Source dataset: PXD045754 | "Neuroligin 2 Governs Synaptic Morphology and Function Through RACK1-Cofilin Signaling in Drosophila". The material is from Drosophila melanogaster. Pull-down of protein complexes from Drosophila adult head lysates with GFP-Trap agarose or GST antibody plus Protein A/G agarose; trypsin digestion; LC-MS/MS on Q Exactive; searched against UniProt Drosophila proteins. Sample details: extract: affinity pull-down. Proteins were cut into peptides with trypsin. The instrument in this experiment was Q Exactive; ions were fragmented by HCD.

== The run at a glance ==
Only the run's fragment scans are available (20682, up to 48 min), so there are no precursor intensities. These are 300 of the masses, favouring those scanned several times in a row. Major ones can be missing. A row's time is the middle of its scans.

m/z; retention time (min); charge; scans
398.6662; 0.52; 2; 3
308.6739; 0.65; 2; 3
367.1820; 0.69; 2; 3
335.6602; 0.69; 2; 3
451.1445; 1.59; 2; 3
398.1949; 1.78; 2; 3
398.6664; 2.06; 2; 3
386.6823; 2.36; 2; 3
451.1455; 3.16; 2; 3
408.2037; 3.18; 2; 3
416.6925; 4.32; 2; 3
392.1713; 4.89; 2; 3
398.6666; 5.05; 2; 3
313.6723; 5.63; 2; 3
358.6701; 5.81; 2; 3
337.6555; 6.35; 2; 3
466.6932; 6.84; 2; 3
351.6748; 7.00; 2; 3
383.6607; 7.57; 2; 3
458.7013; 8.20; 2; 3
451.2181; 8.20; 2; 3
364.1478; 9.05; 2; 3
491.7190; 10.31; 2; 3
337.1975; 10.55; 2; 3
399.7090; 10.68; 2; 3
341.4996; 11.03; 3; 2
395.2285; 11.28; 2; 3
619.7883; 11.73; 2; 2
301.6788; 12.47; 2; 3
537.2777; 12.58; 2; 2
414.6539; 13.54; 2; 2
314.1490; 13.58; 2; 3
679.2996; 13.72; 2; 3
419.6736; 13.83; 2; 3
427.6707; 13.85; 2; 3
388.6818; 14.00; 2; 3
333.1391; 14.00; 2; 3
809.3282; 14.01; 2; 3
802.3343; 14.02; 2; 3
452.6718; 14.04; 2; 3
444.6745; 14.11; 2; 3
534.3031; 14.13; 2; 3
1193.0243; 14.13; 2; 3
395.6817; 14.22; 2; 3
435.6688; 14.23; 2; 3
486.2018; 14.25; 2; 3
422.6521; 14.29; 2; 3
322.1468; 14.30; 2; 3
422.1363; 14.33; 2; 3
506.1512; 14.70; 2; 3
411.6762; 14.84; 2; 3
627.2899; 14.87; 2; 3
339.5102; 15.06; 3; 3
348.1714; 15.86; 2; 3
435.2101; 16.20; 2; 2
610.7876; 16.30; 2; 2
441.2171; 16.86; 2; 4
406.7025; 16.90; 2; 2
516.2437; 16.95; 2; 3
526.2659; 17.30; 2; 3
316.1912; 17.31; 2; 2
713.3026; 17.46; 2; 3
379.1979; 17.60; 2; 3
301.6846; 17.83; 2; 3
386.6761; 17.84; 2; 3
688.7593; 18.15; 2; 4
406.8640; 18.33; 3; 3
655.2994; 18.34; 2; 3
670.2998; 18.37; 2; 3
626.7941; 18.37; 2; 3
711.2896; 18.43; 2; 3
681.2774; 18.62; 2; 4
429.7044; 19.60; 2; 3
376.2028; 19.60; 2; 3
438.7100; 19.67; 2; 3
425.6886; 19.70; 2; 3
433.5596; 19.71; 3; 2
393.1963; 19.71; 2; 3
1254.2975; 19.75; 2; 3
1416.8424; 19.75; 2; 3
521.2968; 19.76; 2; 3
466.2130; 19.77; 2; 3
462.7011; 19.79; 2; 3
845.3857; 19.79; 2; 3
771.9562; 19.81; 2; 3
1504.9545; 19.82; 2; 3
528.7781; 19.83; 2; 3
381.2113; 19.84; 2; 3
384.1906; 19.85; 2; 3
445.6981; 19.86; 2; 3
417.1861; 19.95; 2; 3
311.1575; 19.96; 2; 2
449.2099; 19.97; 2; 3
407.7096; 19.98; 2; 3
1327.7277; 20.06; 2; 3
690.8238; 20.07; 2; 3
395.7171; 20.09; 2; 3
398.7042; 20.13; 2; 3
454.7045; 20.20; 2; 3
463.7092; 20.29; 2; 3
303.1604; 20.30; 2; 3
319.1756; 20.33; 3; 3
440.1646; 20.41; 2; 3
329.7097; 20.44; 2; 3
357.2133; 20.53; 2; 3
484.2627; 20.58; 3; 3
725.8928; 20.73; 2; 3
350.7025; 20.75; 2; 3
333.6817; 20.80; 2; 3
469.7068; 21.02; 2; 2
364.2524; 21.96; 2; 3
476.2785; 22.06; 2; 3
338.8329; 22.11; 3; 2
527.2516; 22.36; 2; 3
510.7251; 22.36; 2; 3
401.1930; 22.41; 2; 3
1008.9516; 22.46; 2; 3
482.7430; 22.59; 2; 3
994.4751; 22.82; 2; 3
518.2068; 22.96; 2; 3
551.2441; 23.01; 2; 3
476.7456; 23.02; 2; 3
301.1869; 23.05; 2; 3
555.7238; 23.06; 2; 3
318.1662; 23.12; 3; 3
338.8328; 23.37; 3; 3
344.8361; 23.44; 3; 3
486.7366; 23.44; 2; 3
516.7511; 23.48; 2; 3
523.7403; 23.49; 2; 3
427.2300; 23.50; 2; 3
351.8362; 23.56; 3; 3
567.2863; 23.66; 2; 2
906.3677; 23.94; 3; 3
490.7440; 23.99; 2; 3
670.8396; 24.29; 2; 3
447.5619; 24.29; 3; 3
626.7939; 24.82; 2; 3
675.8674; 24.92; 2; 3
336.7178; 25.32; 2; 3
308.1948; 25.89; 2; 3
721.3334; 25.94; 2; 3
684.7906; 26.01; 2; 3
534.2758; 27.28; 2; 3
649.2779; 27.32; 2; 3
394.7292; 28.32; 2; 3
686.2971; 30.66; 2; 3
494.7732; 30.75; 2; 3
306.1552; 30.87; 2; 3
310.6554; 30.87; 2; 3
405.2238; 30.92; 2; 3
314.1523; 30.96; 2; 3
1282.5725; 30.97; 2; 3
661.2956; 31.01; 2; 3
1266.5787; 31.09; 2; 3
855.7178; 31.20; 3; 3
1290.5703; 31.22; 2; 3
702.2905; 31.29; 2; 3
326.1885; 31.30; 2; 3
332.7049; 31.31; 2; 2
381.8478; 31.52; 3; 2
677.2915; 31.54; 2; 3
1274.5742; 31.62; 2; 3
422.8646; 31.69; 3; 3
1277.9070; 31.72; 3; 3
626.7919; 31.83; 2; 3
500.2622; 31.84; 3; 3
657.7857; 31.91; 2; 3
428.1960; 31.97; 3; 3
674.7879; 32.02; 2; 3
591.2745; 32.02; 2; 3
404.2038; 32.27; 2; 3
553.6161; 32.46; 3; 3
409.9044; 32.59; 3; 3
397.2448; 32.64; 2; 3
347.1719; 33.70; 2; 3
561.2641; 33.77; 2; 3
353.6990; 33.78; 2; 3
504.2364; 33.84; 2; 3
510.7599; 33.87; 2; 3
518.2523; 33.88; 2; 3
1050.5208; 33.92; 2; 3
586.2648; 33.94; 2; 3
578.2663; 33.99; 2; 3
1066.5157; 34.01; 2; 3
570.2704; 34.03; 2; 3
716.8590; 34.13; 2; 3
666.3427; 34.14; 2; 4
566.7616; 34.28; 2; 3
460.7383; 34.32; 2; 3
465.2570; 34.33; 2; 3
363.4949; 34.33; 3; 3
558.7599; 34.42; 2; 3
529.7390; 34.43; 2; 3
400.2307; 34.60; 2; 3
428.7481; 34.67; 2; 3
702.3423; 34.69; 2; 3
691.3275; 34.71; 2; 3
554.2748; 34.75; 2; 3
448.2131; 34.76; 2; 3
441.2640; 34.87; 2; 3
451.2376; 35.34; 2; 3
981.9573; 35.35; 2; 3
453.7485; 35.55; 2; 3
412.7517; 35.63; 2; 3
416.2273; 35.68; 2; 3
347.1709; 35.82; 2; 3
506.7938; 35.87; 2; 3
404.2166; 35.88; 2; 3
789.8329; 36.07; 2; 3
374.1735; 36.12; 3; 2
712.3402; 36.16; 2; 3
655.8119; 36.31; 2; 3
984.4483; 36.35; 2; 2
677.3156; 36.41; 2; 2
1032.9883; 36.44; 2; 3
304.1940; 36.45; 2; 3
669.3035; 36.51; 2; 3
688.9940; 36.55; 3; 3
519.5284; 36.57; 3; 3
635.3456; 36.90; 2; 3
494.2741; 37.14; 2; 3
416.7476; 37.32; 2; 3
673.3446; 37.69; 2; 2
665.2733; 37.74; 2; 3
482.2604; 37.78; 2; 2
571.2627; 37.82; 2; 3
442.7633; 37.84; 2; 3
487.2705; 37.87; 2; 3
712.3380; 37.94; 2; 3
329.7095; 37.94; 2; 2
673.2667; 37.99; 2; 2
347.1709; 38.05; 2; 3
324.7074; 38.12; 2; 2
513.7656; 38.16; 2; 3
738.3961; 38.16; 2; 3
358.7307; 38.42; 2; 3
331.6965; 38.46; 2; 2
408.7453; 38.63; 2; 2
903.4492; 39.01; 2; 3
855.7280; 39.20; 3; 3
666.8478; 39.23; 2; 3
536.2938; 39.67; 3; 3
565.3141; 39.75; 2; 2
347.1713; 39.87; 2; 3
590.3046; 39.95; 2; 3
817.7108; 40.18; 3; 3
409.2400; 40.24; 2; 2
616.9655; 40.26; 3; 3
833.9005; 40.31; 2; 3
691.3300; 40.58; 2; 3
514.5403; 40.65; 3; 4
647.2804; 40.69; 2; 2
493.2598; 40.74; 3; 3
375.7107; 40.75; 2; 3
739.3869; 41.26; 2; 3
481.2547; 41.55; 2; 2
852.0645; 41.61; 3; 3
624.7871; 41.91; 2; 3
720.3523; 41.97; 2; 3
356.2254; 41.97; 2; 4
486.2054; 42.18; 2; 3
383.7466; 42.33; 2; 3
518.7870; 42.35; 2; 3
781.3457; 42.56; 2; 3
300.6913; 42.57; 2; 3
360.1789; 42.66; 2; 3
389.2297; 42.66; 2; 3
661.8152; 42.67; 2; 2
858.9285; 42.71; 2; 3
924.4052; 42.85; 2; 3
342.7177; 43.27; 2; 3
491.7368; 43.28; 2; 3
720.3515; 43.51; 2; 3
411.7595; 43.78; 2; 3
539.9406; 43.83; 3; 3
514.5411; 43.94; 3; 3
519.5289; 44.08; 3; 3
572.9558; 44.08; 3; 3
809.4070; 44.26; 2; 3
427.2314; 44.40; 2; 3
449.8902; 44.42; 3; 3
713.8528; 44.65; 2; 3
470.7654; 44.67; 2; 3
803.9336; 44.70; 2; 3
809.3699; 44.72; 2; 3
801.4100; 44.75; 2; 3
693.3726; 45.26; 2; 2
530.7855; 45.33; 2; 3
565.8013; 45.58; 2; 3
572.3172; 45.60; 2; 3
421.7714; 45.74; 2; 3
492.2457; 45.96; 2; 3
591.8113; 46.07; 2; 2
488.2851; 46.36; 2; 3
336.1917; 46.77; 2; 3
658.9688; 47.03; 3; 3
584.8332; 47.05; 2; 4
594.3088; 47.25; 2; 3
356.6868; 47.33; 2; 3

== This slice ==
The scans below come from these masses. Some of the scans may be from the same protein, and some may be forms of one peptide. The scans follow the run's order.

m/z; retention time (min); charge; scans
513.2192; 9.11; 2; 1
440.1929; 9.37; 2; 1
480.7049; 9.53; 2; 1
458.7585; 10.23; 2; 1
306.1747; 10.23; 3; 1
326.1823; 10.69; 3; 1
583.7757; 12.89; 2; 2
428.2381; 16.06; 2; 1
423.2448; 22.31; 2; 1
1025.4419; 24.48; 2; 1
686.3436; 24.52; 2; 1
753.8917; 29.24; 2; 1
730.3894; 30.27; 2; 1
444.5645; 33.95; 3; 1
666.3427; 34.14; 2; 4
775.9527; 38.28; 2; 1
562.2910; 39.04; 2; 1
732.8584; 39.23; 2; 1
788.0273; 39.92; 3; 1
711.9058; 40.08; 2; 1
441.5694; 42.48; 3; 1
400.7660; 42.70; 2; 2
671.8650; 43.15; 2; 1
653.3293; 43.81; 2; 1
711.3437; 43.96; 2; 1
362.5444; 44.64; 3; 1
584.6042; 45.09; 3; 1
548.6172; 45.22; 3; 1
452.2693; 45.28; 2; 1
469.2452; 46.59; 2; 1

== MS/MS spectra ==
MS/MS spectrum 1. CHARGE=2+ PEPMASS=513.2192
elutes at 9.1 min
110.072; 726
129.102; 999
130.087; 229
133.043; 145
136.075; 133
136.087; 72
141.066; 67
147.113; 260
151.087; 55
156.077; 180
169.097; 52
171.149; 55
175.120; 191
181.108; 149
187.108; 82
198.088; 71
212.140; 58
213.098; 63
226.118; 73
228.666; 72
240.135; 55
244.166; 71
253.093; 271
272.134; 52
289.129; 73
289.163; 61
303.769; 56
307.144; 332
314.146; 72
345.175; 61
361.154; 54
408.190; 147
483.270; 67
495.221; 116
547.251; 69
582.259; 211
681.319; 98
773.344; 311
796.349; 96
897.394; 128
Hits: {"HDPEEENR": "95%"}
Peak assignments: 110.072: immonium H, 773.344: y6+, 253.093: b2+, 175.120: y1+, 547.251: y4+, 289.163: y2+, 272.134: y2-NH3+

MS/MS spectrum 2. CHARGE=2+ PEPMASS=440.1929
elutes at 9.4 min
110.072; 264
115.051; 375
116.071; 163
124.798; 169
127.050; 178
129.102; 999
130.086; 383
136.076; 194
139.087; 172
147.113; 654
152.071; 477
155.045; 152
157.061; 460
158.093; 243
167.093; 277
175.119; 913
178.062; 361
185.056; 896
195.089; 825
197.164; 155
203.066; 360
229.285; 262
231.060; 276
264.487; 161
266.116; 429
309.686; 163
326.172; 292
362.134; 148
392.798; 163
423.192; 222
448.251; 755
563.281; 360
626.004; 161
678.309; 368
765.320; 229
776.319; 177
Hits: {"NSDDSSVR": "90%"}
Peak assignments: 175.119: y1+, 185.056: b2-NH3+, 448.251: y4+, 678.309: y6+, 563.281: y5+, 158.093: y1-NH3+

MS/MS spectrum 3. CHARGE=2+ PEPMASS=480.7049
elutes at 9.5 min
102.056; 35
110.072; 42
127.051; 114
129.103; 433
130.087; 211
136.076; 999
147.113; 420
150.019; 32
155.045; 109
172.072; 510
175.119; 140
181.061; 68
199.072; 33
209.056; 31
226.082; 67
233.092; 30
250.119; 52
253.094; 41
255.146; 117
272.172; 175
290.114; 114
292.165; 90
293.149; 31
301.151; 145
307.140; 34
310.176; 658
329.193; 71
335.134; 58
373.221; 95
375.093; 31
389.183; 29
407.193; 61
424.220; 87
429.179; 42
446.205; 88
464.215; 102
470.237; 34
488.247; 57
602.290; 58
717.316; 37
Hits: {"ENDNDTPR": "90%"}
Peak assignments: 272.172: y2+, 175.119: y1+, 255.146: y2-NH3+, 373.221: y3+, 226.082: b2-H2O+, 602.290: y5+, 488.247: y4+, 717.316: y6+, 102.056: a1+, 470.237: y4-H2O+

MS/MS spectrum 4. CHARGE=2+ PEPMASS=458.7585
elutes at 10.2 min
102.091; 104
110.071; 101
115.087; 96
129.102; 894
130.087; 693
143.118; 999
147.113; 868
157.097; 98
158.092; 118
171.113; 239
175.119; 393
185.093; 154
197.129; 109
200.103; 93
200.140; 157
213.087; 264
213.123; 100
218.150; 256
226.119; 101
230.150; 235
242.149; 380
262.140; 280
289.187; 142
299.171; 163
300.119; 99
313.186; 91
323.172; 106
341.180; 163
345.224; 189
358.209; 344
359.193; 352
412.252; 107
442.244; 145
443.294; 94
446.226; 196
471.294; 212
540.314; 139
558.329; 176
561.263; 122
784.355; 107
Hits: no confident match

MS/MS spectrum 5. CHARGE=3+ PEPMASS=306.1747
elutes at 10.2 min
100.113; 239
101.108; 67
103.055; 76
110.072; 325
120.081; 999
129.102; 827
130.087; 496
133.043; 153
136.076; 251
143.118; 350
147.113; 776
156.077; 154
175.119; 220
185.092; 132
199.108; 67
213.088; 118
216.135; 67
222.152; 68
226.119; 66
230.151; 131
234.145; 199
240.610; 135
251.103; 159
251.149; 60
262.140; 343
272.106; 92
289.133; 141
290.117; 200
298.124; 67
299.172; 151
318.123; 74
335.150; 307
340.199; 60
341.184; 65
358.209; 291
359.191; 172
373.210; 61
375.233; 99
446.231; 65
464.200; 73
Hits: {"KQTSN[+0.9840]PIK": "30%", "KQ[+0.9840]TSNPIK": "15%", "something else": "55%"}
These differ only in where the modification sits.
Peak assignments (first sequence): 120.081: b2-H2O++, 129.102: y1-H2O+, 147.113: y1+, 130.087: y1-NH3+, 358.209: b3+, 101.108: a1+, 341.184: b3-NH3+, 340.199: b3-H2O+

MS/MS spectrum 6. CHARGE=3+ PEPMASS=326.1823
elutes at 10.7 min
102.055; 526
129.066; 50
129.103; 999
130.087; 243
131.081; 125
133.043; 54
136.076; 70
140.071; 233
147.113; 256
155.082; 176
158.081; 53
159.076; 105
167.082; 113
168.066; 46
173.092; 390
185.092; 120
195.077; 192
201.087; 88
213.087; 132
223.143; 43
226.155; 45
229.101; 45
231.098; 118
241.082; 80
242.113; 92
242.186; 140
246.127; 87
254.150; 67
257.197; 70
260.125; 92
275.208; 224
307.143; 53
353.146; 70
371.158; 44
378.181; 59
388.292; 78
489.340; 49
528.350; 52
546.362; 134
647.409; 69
Hits: {"AEETGTLKK": "99%"}
Peak assignments: 129.103: y1-H2O+, 102.055: immonium E, 173.092: a2+, 147.113: y1+, 130.087: y1-NH3+, 275.208: y2+, 546.362: y5+, 242.113: int. TGT-H2O, 260.125: int. TGT, 201.087: b2+, 388.292: y3+, 257.197: y2-H2O+, 647.409: y6+, 528.350: y5-H2O+, 489.340: y4+

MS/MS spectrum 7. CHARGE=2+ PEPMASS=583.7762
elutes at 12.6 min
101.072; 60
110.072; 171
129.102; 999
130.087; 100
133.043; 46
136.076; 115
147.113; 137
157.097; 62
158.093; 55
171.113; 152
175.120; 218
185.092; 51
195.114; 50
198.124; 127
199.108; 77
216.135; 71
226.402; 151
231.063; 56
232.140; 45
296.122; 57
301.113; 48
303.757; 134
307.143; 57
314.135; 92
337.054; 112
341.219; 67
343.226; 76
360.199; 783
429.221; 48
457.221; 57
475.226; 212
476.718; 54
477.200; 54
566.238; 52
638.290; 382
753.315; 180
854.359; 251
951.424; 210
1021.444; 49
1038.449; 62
Hits: {"KSPTDYN[+0.9840]GQR": "99%"}
Peak assignments: 360.199: y3+, 638.290: y5+, 854.359: y7+, 175.120: y1+, 475.226: y4+, 951.424: y8+, 753.315: y6+, 198.124: b2-H2O+, 136.076: immonium Y, 314.135: int. PTD, 199.108: b2-NH3+, 216.135: b2+, 1038.449: y9+, 157.097: int. SP-CO, 101.072: immonium Q, 296.122: int. PTD-H2O, 158.093: y1-NH3+, 477.200: int. PTDY, 185.092: int. SP, 301.113: int. N[+0.9840]GQ

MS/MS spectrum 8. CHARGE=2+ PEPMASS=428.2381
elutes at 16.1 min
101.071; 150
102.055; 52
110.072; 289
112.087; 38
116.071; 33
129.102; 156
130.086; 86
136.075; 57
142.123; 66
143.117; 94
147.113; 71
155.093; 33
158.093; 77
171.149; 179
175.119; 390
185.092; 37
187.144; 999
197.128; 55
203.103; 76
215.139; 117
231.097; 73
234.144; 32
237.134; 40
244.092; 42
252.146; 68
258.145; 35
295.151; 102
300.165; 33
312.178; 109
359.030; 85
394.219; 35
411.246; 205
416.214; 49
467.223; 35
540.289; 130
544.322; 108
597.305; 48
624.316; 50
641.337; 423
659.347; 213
Hits: {"TLTEVHR": "99%"}
Peak assignments: 187.144: a2+, 641.337: y5+, 175.119: y1+, 110.072: immonium H, 411.246: y3+, 540.289: y4+, 215.139: b2+, 312.178: y2+, 295.151: y2-NH3+, 158.093: y1-NH3+, 203.103: int. TE-CO, 231.097: int. TE, 197.128: b2-H2O+, 102.055: immonium E, 624.316: y5-NH3+, 237.134: int. VH, 112.087: immonium R-NH3, 467.223: int. TEVH, 394.219: y3-NH3+

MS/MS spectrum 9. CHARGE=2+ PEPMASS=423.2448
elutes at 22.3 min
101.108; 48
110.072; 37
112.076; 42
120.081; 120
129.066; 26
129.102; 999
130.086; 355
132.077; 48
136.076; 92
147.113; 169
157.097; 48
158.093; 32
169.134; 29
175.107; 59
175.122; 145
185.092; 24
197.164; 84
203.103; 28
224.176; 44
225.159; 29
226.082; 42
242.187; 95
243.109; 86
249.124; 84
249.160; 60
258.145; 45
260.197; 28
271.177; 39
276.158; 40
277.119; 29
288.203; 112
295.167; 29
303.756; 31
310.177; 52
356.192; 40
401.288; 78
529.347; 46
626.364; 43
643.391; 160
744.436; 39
Hits: {"TTNQIIR": "99%"}
Peak assignments: 643.391: y5+, 175.122: y1+, 288.203: y2+, 401.288: y3+, 175.107: a2+, 529.347: y4+, 626.364: y5-NH3+, 356.192: int. NQI, 744.436: y6+, 271.177: y2-NH3+, 158.093: y1-NH3+, 203.103: b2+, 185.092: b2-H2O+

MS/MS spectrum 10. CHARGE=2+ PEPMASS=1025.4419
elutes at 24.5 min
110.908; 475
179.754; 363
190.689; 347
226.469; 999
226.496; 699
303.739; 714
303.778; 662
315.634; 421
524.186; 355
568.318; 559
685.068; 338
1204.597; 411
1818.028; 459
Hits: {"NDDDDDRPSPPEEPAAGPR": "60%", "something else": "40%"}
Peak assignments: 568.318: y6+, 1204.597: y12+

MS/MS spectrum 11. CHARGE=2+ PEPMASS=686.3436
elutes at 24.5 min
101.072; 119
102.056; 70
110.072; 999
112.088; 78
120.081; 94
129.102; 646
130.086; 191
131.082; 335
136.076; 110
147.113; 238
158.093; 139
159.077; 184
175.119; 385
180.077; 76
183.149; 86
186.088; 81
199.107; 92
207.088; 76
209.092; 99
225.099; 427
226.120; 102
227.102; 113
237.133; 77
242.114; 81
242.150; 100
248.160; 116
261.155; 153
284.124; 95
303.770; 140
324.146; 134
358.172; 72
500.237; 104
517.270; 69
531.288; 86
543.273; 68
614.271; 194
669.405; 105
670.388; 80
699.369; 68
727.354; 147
Hits: {"HSFQNLQANANK": "99%"}
Peak assignments: 110.072: immonium H, 129.102: y1-H2O+, 225.099: b2+, 147.113: y1+, 614.271: b5+, 130.086: y1-NH3+, 261.155: y2+, 727.354: b6+, 158.093: int. AN-CO, 101.072: immonium Q, 242.150: int. LQ, 120.081: immonium F, 186.088: int. AN, 207.088: b2-H2O+, 517.270: y5+

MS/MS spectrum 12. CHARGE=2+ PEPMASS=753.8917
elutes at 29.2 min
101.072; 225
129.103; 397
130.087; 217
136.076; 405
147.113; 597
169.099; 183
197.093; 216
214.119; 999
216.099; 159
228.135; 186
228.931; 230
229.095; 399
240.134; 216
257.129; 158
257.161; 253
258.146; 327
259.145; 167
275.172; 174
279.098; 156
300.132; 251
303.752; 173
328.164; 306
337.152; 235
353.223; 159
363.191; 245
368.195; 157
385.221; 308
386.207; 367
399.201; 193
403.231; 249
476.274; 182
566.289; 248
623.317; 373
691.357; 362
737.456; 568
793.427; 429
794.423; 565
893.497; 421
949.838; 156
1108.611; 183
Hits: no reliable match

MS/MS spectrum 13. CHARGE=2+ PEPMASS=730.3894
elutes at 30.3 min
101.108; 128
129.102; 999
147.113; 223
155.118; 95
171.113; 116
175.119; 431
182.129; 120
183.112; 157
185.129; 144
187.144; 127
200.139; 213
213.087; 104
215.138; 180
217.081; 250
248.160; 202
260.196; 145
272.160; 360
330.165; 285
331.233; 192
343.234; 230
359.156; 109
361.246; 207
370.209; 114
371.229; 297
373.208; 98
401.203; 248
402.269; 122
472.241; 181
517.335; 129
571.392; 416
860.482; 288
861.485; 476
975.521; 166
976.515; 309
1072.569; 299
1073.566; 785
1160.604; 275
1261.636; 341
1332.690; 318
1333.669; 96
Hits: {"KATSPDSSDVIIAR": "90%"}
Peak assignments: 175.119: y1+, 571.392: y5+, 1072.569: y10+, 860.482: y8+, 200.139: b2+, 183.112: b2-NH3+, 101.108: a1+, 182.129: b2-H2O+, 370.209: b4-H2O+

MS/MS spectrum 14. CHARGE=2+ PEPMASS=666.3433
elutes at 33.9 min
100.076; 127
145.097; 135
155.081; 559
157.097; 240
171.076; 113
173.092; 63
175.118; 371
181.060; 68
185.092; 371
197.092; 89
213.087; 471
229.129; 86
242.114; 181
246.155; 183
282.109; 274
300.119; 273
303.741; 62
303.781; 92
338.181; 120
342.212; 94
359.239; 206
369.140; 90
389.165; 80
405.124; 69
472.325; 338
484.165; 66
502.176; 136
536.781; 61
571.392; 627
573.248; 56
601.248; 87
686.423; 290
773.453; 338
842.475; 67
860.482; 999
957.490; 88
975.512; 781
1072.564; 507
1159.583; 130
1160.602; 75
Against scan 13, the neutral mass is about 128.09 Da lighter. Recurring here: that scan's y1+, y5+, y8+ and y10+.
Hits: {"ATSPDSSDVIIAR": "99%"}
Peak assignments: 860.482: y8+, 975.512: y9+, 571.392: y5+, 155.081: b2-H2O+, 1072.564: y10+, 213.087: int. PD, 175.118: y1+, 185.092: int. SP, 472.325: y4+, 773.453: y7+, 686.423: y6+, 282.109: int. SPD-H2O, 300.119: int. SPD, 157.097: int. SP-CO, 359.239: y3+, 246.155: y2+, 242.114: b3-H2O+, 502.176: int. PDSSD, 145.097: a2+, 1159.583: y11+, 342.212: y3-NH3+, 957.490: y9-H2O+, 601.248: int. PDSSDV, 229.129: y2-NH3+, 389.165: int. SSDV, 405.124: int. DSSD, 842.475: y8-H2O+, 173.092: b2+, 536.781: y10++

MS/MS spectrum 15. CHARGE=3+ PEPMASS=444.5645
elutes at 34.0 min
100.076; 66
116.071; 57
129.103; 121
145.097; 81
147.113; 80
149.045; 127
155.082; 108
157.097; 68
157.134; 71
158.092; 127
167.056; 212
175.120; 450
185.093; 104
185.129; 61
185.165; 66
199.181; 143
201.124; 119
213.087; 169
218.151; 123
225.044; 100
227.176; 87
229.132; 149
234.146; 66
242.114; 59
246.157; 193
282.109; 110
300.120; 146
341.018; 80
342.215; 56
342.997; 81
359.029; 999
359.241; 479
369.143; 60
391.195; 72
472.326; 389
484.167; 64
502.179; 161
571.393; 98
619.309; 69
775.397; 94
Same neutral mass as scan 14, at another charge and at about the same time. The peaks in common include scan 14's y1+, y2+, y3+, y4+ and y5+.
Hits: {"ATSPDSSDVIIAR": "90%"}
Peak assignments: 359.241: y3+, 175.120: y1+, 472.326: y4+, 246.157: y2+, 502.179: int. PDSSD, 229.132: y2-NH3+, 300.120: int. SPD, 158.092: y1-NH3+, 282.109: int. SPD-H2O, 155.082: b2-H2O+, 571.393: y5+, 145.097: a2+, 242.114: b3-H2O+, 342.215: y3-NH3+

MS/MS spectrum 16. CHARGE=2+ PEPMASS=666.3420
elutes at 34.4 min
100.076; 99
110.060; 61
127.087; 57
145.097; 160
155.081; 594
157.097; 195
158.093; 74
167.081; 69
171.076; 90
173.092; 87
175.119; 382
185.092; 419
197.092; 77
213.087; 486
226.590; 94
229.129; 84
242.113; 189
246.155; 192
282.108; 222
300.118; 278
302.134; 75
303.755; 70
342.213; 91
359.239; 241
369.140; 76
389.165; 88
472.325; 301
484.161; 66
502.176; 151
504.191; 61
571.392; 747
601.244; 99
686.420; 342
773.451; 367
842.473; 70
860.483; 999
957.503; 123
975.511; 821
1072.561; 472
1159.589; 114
The same neutral mass as scan 15, at another charge and at about the same time. Recurring here: that scan's y1+, y2+, y3+, y4+ and y5+.
Hits: {"ATSPDSSDVIIAR": "99%"}
Peak assignments: 860.483: y8+, 975.511: y9+, 571.392: y5+, 155.081: b2-H2O+, 213.087: int. PD, 1072.561: y10+, 185.092: int. SP, 175.119: y1+, 773.451: y7+, 686.420: y6+, 472.325: y4+, 300.118: int. SPD, 359.239: y3+, 282.108: int. SPD-H2O, 157.097: int. SP-CO, 246.155: y2+, 242.113: b3-H2O+, 145.097: a2+, 502.176: int. PDSSD, 957.503: y9-H2O+, 1159.589: y11+, 601.244: int. PDSSDV, 342.213: y3-NH3+, 389.165: int. SSDV, 173.092: b2+, 229.129: y2-NH3+, 302.134: int. SDV, 158.093: y1-NH3+, 842.473: y8-H2O+, 167.081: int. SP-H2O

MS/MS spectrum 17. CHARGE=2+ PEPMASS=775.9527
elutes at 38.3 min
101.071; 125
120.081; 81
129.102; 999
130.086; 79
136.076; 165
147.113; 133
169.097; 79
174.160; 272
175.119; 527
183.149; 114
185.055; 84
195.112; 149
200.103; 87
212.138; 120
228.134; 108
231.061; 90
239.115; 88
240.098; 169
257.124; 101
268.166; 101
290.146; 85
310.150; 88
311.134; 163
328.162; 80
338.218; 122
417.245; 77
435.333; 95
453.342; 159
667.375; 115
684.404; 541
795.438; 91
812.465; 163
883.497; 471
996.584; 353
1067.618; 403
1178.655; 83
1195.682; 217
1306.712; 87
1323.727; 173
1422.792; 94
Hits: {"KVQQALAQPAVLER": "99%"}
Peak assignments: 684.404: y6+, 175.119: y1+, 883.497: y8+, 1067.618: y10+, 996.584: y9+, 1195.682: y11+, 1323.727: y12+, 812.465: y7+, 101.071: immonium Q, 338.218: b3-H2O+, 667.375: y6-NH3+, 228.134: int. VQ, 268.166: int. PAV, 257.124: int. QQ, 1422.792: y13+, 795.438: y7-NH3+, 200.103: int. QA, 1306.712: y12-NH3+, 1178.655: y11-NH3+, 328.162: int. QQA, 169.097: int. PA, 417.245: y3+

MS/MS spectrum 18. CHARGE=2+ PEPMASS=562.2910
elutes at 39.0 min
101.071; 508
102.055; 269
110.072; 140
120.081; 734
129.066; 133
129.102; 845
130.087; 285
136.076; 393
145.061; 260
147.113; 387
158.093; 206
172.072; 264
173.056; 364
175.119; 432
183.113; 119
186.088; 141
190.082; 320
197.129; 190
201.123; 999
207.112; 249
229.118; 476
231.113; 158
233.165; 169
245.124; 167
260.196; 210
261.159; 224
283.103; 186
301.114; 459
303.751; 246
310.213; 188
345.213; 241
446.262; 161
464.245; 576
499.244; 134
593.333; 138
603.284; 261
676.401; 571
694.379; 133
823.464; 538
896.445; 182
Hits: {"DGQFLVTTSR": "99%"}
Peak assignments: 120.081: immonium F, 464.245: y4+, 676.401: y6+, 823.464: y7+, 101.071: immonium Q, 301.114: b3+, 175.119: y1+, 173.056: b2+, 145.061: a2+, 158.093: y1-NH3+, 283.103: b3-H2O+, 245.124: y2-NH3+

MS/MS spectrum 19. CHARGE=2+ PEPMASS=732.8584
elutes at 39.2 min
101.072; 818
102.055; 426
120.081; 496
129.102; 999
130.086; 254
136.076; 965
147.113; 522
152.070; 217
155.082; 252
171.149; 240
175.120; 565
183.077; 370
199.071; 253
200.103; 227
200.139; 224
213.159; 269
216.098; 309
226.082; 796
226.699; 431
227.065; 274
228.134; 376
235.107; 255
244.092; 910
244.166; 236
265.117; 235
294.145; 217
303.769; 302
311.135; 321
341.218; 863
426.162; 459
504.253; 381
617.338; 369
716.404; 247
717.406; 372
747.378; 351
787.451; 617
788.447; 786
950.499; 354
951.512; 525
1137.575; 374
Hits: {"EAQDAYAVLSQNR": "99%"}
Peak assignments: 136.076: immonium Y, 101.072: immonium Q, 787.451: y7+, 175.120: y1+, 426.162: b4-H2O+, 102.055: a1+, 504.253: y4+, 183.077: b2-H2O+, 617.338: y5+, 950.499: y8+, 311.135: b3-H2O+, 716.404: y6+

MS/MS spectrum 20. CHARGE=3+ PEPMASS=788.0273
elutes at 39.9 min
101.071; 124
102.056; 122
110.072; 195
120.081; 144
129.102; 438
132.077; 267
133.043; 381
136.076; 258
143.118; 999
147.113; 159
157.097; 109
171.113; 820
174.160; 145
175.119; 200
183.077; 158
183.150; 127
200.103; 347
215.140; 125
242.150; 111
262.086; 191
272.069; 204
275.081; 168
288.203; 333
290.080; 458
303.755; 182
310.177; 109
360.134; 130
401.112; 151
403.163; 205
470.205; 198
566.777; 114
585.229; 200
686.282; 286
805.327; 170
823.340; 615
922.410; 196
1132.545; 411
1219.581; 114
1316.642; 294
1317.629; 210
Hits: {"AVAQC[+57.0215]EINC[+57.0215]PSPLVHTDC[+57.0215]YK": "99%"}
Peak assignments: 143.118: a2+, 171.113: b2+, 823.340: y6+, 290.080: int. C[+57.0215]E, 129.102: y1-H2O+, 1132.545: y9+, 133.043: immonium C(cam), 200.103: int. AQ, 1316.642: y11+, 686.282: y5+, 136.076: immonium Y, 403.163: int. C[+57.0215]EI, 272.069: int. C[+57.0215]E-H2O, 585.229: y4+, 470.205: y3+, 922.410: y7+, 110.072: immonium H, 262.086: int. C[+57.0215]E-CO, 805.327: y6-H2O+, 275.081: int. NC[+57.0215], 147.113: y1+, 360.134: int. AQC[+57.0215], 101.071: immonium Q, 102.056: immonium E, 566.777: y9++, 1219.581: y10+, 242.150: b3+, 310.177: y2+

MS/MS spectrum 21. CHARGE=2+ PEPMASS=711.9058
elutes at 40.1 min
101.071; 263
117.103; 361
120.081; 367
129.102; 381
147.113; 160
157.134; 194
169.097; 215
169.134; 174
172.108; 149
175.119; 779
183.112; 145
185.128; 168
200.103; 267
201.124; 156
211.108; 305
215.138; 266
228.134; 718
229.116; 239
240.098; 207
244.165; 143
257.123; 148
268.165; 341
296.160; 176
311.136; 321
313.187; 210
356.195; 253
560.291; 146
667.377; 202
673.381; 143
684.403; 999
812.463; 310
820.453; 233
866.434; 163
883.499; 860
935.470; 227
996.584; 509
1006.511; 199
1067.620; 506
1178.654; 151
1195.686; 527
Relative to scan 17, the neutral mass is about 128.09 Da lighter. Recurring here: that scan's y1+, y6+, y7+, y8+, y9+, y10+ and y11+.
Hits: {"VQQALAQPAVLER": "99%"}
Peak assignments: 684.403: y6+, 883.499: y8+, 175.119: y1+, 228.134: b2+, 1195.686: y11+, 996.584: y9+, 1067.620: y10+, 268.165: int. PAV, 812.463: y7+, 211.108: b2-NH3+, 200.103: int. QA, 101.071: immonium Q, 356.195: b3+, 169.097: int. PA, 313.187: int. QAL, 667.377: y6-NH3+, 157.134: int. AL-CO, 185.128: int. AL, 1178.654: y11-NH3+, 172.108: int. QA-CO, 257.123: int. QQ

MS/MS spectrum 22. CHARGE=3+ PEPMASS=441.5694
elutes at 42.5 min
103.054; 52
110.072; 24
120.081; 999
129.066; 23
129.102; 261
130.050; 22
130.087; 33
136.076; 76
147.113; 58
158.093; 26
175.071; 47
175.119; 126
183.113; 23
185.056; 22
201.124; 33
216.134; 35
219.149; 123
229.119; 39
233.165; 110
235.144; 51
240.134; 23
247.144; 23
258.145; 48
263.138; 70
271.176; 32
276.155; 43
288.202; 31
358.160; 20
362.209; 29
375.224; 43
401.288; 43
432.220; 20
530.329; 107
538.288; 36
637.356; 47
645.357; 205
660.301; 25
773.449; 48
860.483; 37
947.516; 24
Hits: {"FLDSSKDEIIR": "99%"}
Peak assignments: 120.081: immonium F, 645.357: y5+, 175.119: y1+, 233.165: a2+, 530.329: y4+, 773.449: y6+, 175.071: int. SS, 401.288: y3+, 229.119: int. LD, 860.483: y7+, 216.134: int. SK, 201.124: int. LD-CO, 271.176: y2-NH3+, 288.202: y2+, 158.093: y1-NH3+, 947.516: y8+, 358.160: int. DEI

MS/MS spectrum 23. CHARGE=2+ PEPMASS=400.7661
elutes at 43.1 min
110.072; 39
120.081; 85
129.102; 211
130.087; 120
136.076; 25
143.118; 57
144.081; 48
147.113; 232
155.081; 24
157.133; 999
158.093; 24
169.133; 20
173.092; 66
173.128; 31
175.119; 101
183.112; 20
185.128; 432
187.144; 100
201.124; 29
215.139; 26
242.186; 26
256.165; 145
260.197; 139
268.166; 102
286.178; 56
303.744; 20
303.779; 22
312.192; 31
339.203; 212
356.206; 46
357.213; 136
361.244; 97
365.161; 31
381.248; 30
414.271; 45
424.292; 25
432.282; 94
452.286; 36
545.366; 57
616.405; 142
Hits: {"AIALATIK": "99%"}
Peak assignments: 157.133: a2+, 185.128: b2+, 147.113: y1+, 129.102: y1-H2O+, 256.165: b3+, 616.405: y6+, 260.197: y2+, 357.213: int. ALAT, 130.087: y1-NH3+, 268.166: int. LAT-H2O, 187.144: int. TI-CO, 361.244: y3+, 432.282: y4+, 173.092: int. AT, 545.366: y5+, 286.178: int. LAT, 414.271: y4-H2O+, 242.186: y2-H2O+, 215.139: int. TI, 155.081: int. AT-H2O

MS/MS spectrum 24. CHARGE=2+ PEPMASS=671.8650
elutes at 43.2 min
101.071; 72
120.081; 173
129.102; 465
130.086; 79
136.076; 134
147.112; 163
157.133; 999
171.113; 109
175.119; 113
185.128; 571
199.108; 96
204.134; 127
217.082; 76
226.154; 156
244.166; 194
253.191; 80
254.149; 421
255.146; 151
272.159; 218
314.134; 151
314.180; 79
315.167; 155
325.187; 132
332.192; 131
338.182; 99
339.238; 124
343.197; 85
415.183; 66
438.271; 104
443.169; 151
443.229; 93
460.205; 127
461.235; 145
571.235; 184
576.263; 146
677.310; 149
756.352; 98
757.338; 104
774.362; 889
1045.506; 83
Hits: {"AILGTLPTDEQGK": "99%"}
Peak assignments: 157.133: a2+, 774.362: y7+, 185.128: b2+, 129.102: y1-H2O+, 254.149: int. LGT-H2O, 272.159: int. LGT, 571.235: int. PTDEQ, 147.112: y1+, 315.167: y3-NH3+, 314.134: int. PTD, 677.310: y6+, 576.263: y5+, 461.235: y4+, 332.192: y3+, 204.134: y2+, 171.113: int. LG, 757.338: y7-NH3+, 438.271: b5-H2O+, 756.352: y7-H2O+, 199.108: int. PT, 443.229: y4-H2O+, 1045.506: y10+, 130.086: y1-NH3+, 314.180: y3-H2O+, 217.082: int. TD, 101.071: immonium Q

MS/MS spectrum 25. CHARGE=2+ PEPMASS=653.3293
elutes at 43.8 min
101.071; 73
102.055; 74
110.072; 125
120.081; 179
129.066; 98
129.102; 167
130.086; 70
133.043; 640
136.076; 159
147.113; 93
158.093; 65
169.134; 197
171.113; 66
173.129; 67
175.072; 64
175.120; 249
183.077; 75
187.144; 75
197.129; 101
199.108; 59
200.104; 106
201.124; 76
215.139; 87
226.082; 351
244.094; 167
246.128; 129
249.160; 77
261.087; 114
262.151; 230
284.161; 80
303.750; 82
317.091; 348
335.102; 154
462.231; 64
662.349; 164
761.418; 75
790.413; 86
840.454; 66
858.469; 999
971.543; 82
Hits: {"SSC[+57.0215]LPVSLAESR": "99%"}
Peak assignments: 858.469: y8+, 133.043: immonium C(cam), 317.091: b3-H2O+, 175.120: y1+, 262.151: y2+, 169.134: int. PV-CO, 662.349: y6+, 335.102: b3+, 197.129: int. PV, 971.543: y9+, 284.161: int. PVS, 201.124: int. SL, 761.418: y7+, 102.055: immonium E, 173.129: int. SL-CO, 840.454: y8-H2O+, 158.093: y1-NH3+, 462.231: y4+, 175.072: b2+

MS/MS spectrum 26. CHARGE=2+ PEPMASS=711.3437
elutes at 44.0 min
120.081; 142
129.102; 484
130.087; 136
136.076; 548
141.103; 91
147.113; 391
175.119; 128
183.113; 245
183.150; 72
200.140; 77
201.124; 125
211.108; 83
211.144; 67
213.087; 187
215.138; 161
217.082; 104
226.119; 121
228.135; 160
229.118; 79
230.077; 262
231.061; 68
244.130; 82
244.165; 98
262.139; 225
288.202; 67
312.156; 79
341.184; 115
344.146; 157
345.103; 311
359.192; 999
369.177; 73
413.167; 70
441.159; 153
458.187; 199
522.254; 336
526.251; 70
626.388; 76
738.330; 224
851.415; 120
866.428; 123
Hits: {"INDDLISEYPDK": "99%"}
Peak assignments: 359.192: y3+, 136.076: immonium Y, 129.102: y1-H2O+, 147.113: y1+, 522.254: y4+, 345.103: int. NDD, 230.077: int. ND, 183.113: int. IS-H2O, 262.139: y2+, 738.330: y6+, 458.187: b4+, 213.087: int. PD, 228.135: b2+, 344.146: int. DDL, 441.159: b4-NH3+, 130.087: y1-NH3+, 201.124: int. IS, 851.415: y7+, 341.184: y3-H2O+, 217.082: int. SE, 211.108: b2-NH3+, 244.130: y2-H2O+, 229.118: int. DL, 200.140: a2+, 231.061: int. DD

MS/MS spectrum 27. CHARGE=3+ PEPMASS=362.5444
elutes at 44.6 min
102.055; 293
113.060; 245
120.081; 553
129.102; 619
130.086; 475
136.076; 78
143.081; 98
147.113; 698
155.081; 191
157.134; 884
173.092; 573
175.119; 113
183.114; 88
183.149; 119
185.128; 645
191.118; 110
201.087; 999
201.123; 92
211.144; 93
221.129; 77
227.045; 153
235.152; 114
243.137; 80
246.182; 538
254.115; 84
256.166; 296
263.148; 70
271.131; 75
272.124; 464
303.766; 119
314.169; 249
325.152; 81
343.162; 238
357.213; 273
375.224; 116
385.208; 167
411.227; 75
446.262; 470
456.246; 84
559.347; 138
Hits: {"AIAEAALAEVK": "99%"}
Peak assignments: 201.087: int. AE, 157.134: a2+, 147.113: y1+, 185.128: b2+, 129.102: y1-H2O+, 173.092: int. AE-CO, 246.182: y2+, 130.086: y1-NH3+, 446.262: y4+, 272.124: int. AEA, 256.166: b3+, 102.055: immonium E, 357.213: y3-H2O+, 314.169: int. IAE, 343.162: int. AEAA, 385.208: b4+, 559.347: y5+, 375.224: y3+, 143.081: int. AA, 456.246: b5+, 254.115: int. AEA-H2O

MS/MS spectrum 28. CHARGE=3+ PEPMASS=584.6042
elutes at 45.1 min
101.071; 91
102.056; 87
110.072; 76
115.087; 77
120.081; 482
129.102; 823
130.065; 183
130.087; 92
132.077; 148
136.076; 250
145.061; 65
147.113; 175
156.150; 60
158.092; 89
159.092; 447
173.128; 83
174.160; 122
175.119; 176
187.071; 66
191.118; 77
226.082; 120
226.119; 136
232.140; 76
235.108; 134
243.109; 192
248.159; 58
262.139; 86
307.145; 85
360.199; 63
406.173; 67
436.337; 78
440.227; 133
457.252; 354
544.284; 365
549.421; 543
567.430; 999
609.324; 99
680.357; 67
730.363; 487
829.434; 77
Hits: {"NQYDSDVTVWSPQGR": "99%"}
Peak assignments: 730.363: y6+, 159.092: immonium W, 544.284: y5+, 457.252: y4+, 136.076: immonium Y, 243.109: b2+, 175.119: y1+, 440.227: y4-NH3+, 226.082: b2-NH3+, 101.071: immonium Q, 158.092: y1-NH3+, 829.434: y7+, 232.140: y2+, 406.173: b3+, 360.199: y3+

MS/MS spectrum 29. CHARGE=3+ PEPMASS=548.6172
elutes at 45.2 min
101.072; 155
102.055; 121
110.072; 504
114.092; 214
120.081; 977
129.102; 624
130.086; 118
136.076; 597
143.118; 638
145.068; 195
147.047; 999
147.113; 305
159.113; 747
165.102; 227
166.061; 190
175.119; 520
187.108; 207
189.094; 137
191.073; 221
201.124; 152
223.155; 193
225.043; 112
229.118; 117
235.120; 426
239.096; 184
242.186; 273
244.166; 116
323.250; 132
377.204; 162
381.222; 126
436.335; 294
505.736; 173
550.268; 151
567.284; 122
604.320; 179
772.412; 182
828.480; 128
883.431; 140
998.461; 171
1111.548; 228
Hits: {"SVIPHIDSQYETVR": "60%", "something else": "40%"}
Peak assignments: 159.113: a2+, 136.076: immonium Y, 175.119: y1+, 110.072: immonium H, 187.108: b2+, 101.072: immonium Q, 102.055: immonium E

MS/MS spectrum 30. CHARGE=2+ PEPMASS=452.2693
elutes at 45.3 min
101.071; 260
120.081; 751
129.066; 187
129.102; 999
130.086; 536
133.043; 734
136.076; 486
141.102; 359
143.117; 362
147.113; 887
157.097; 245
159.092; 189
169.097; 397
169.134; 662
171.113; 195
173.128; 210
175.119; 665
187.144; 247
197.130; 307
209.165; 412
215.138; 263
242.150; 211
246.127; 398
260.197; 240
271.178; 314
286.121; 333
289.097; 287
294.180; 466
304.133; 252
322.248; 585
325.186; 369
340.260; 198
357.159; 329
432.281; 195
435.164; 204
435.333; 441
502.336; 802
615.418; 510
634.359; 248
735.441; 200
Hits: {"VGIAMTAIK": "80%", "something else": "20%"}
Peak assignments: 129.102: a2+, 147.113: y1+, 130.086: y1-NH3+, 286.121: int. AMT-H2O, 304.133: int. AMT, 634.359: y6+, 157.097: b2+, 260.197: y2+, 242.150: int. GIA, 432.281: y4+

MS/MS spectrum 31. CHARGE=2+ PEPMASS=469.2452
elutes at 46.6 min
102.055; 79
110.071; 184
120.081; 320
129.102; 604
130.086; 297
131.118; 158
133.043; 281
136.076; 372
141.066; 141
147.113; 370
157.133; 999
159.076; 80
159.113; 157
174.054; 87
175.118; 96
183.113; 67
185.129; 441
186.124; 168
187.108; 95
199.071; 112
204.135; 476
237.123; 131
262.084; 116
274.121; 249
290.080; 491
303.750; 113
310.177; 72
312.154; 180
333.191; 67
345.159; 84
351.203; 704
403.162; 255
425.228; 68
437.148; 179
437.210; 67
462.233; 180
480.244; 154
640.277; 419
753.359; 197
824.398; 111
Hits: {"LALC[+57.0215]EFGK": "99%"}
Peak assignments: 157.133: a2+, 351.203: y3+, 129.102: y1-H2O+, 290.080: int. C[+57.0215]E, 204.135: y2+, 185.129: b2+, 640.277: y5+, 147.113: y1+, 120.081: immonium F, 130.086: y1-NH3+, 133.043: immonium C(cam), 403.162: int. LC[+57.0215]E, 274.121: int. LC[+57.0215], 753.359: y6+, 462.233: y4-H2O+, 437.148: int. C[+57.0215]EF, 186.124: y2-H2O+, 480.244: y4+, 262.084: int. C[+57.0215]E-CO, 824.398: y7+, 187.108: y2-NH3+, 345.159: int. ALC[+57.0215], 102.055: immonium E, 333.191: y3-H2O+

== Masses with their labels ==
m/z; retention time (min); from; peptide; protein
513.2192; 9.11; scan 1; HDPEEENR; l(3)80Fj
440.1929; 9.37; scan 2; NSDDSSVR; l(3)80Fj
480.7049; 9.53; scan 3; ENDNDTPR; Prosalpha6
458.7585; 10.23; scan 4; unassigned; -
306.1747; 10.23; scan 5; KQTSN[+0.9840]PIK (only a guess); Amph, if the peptide is right
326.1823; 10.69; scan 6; AEETGTLKK; Cpr49Ae
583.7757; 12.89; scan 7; KSPTDYN[+0.9840]GQR; CaBP1
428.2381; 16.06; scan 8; TLTEVHR; Gss2
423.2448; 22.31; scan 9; TTNQIIR; l(3)80Fj
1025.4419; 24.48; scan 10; NDDDDDRPSPPEEPAAGPR (uncertain); Prosalpha6, if the peptide is right
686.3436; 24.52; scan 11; HSFQNLQANANK; Amph
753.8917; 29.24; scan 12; unassigned; -
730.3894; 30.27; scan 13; KATSPDSSDVIIAR; Cpr49Ae
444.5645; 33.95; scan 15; ATSPDSSDVIIAR; Cpr49Ae
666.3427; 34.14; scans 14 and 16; ATSPDSSDVIIAR; Cpr49Ae
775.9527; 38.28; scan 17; KVQQALAQPAVLER; Gss2
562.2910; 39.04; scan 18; DGQFLVTTSR; Hml
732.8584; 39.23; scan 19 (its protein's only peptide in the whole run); EAQDAYAVLSQNR; FI23938p1 (T1W0I3) (rests on one peptide)
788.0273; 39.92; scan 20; AVAQC[+57.0215]EINC[+57.0215]PSPLVHTDC[+57.0215]YK; Hml
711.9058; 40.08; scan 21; VQQALAQPAVLER; Gss2
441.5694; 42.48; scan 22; FLDSSKDEIIR; Prosalpha6
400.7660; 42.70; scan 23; AIALATIK; l(3)80Fj
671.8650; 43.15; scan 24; AILGTLPTDEQGK; Prosalpha6
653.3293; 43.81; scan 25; SSC[+57.0215]LPVSLAESR; Hml
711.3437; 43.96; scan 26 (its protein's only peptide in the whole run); INDDLISEYPDK; dlg1 (rests on one peptide)
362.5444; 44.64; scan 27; AIAEAALAEVK; CaBP1
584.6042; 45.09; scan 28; NQYDSDVTVWSPQGR; Prosalpha6
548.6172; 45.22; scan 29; SVIPHIDSQYETVR (uncertain); l(3)80Fj, if the peptide is right
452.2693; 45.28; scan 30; VGIAMTAIK (uncertain); RpS18, if the peptide is right
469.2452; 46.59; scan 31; LALC[+57.0215]EFGK; l(3)80Fj

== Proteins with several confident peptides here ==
- Scans 1, 2, 9, 23 and 31: 5 peptides of Lethal (3) 80Fj, isoform A (l(3)80Fj, Q7PLL6). These scans cover residues 434-440, 595-602, 903-910, 1096-1103 and 2353-2360 of its 2630 residues. Scan 29 may belong here too.
- Scans 3, 22, 24 and 28: 4 peptides of Proteasome subunit alpha type-1 (Prosalpha6, P12881). These scans cover residues 4-18, 179-189, 194-206 and 241-248 of its 279 residues. Scan 10 may belong here too.
- Scans 6, 13, 14, 15 and 16: 3 peptides of Cuticular protein 49Ae (Cpr49Ae, Q95RB2). These scans cover residues 55-76 of its 134 residues.
- Scans 7 and 27: 2 peptides of Protein disulfide-isomerase A6 homolog (CaBP1, Q9V438). These scans cover residues 109-118 and 122-132 of its 433 residues.
- Scans 8, 17 and 21: 3 peptides of Glutathione synthetase (Gss2, Q86B44). These scans cover residues 316-322 and 385-398 of its 562 residues.
- Scans 18, 20 and 25: 3 peptides of Hemolectin, isoform A (Hml, Q9VU94). These scans cover residues 2966-2985, 3675-3684 and 3717-3728 of its 3843 residues.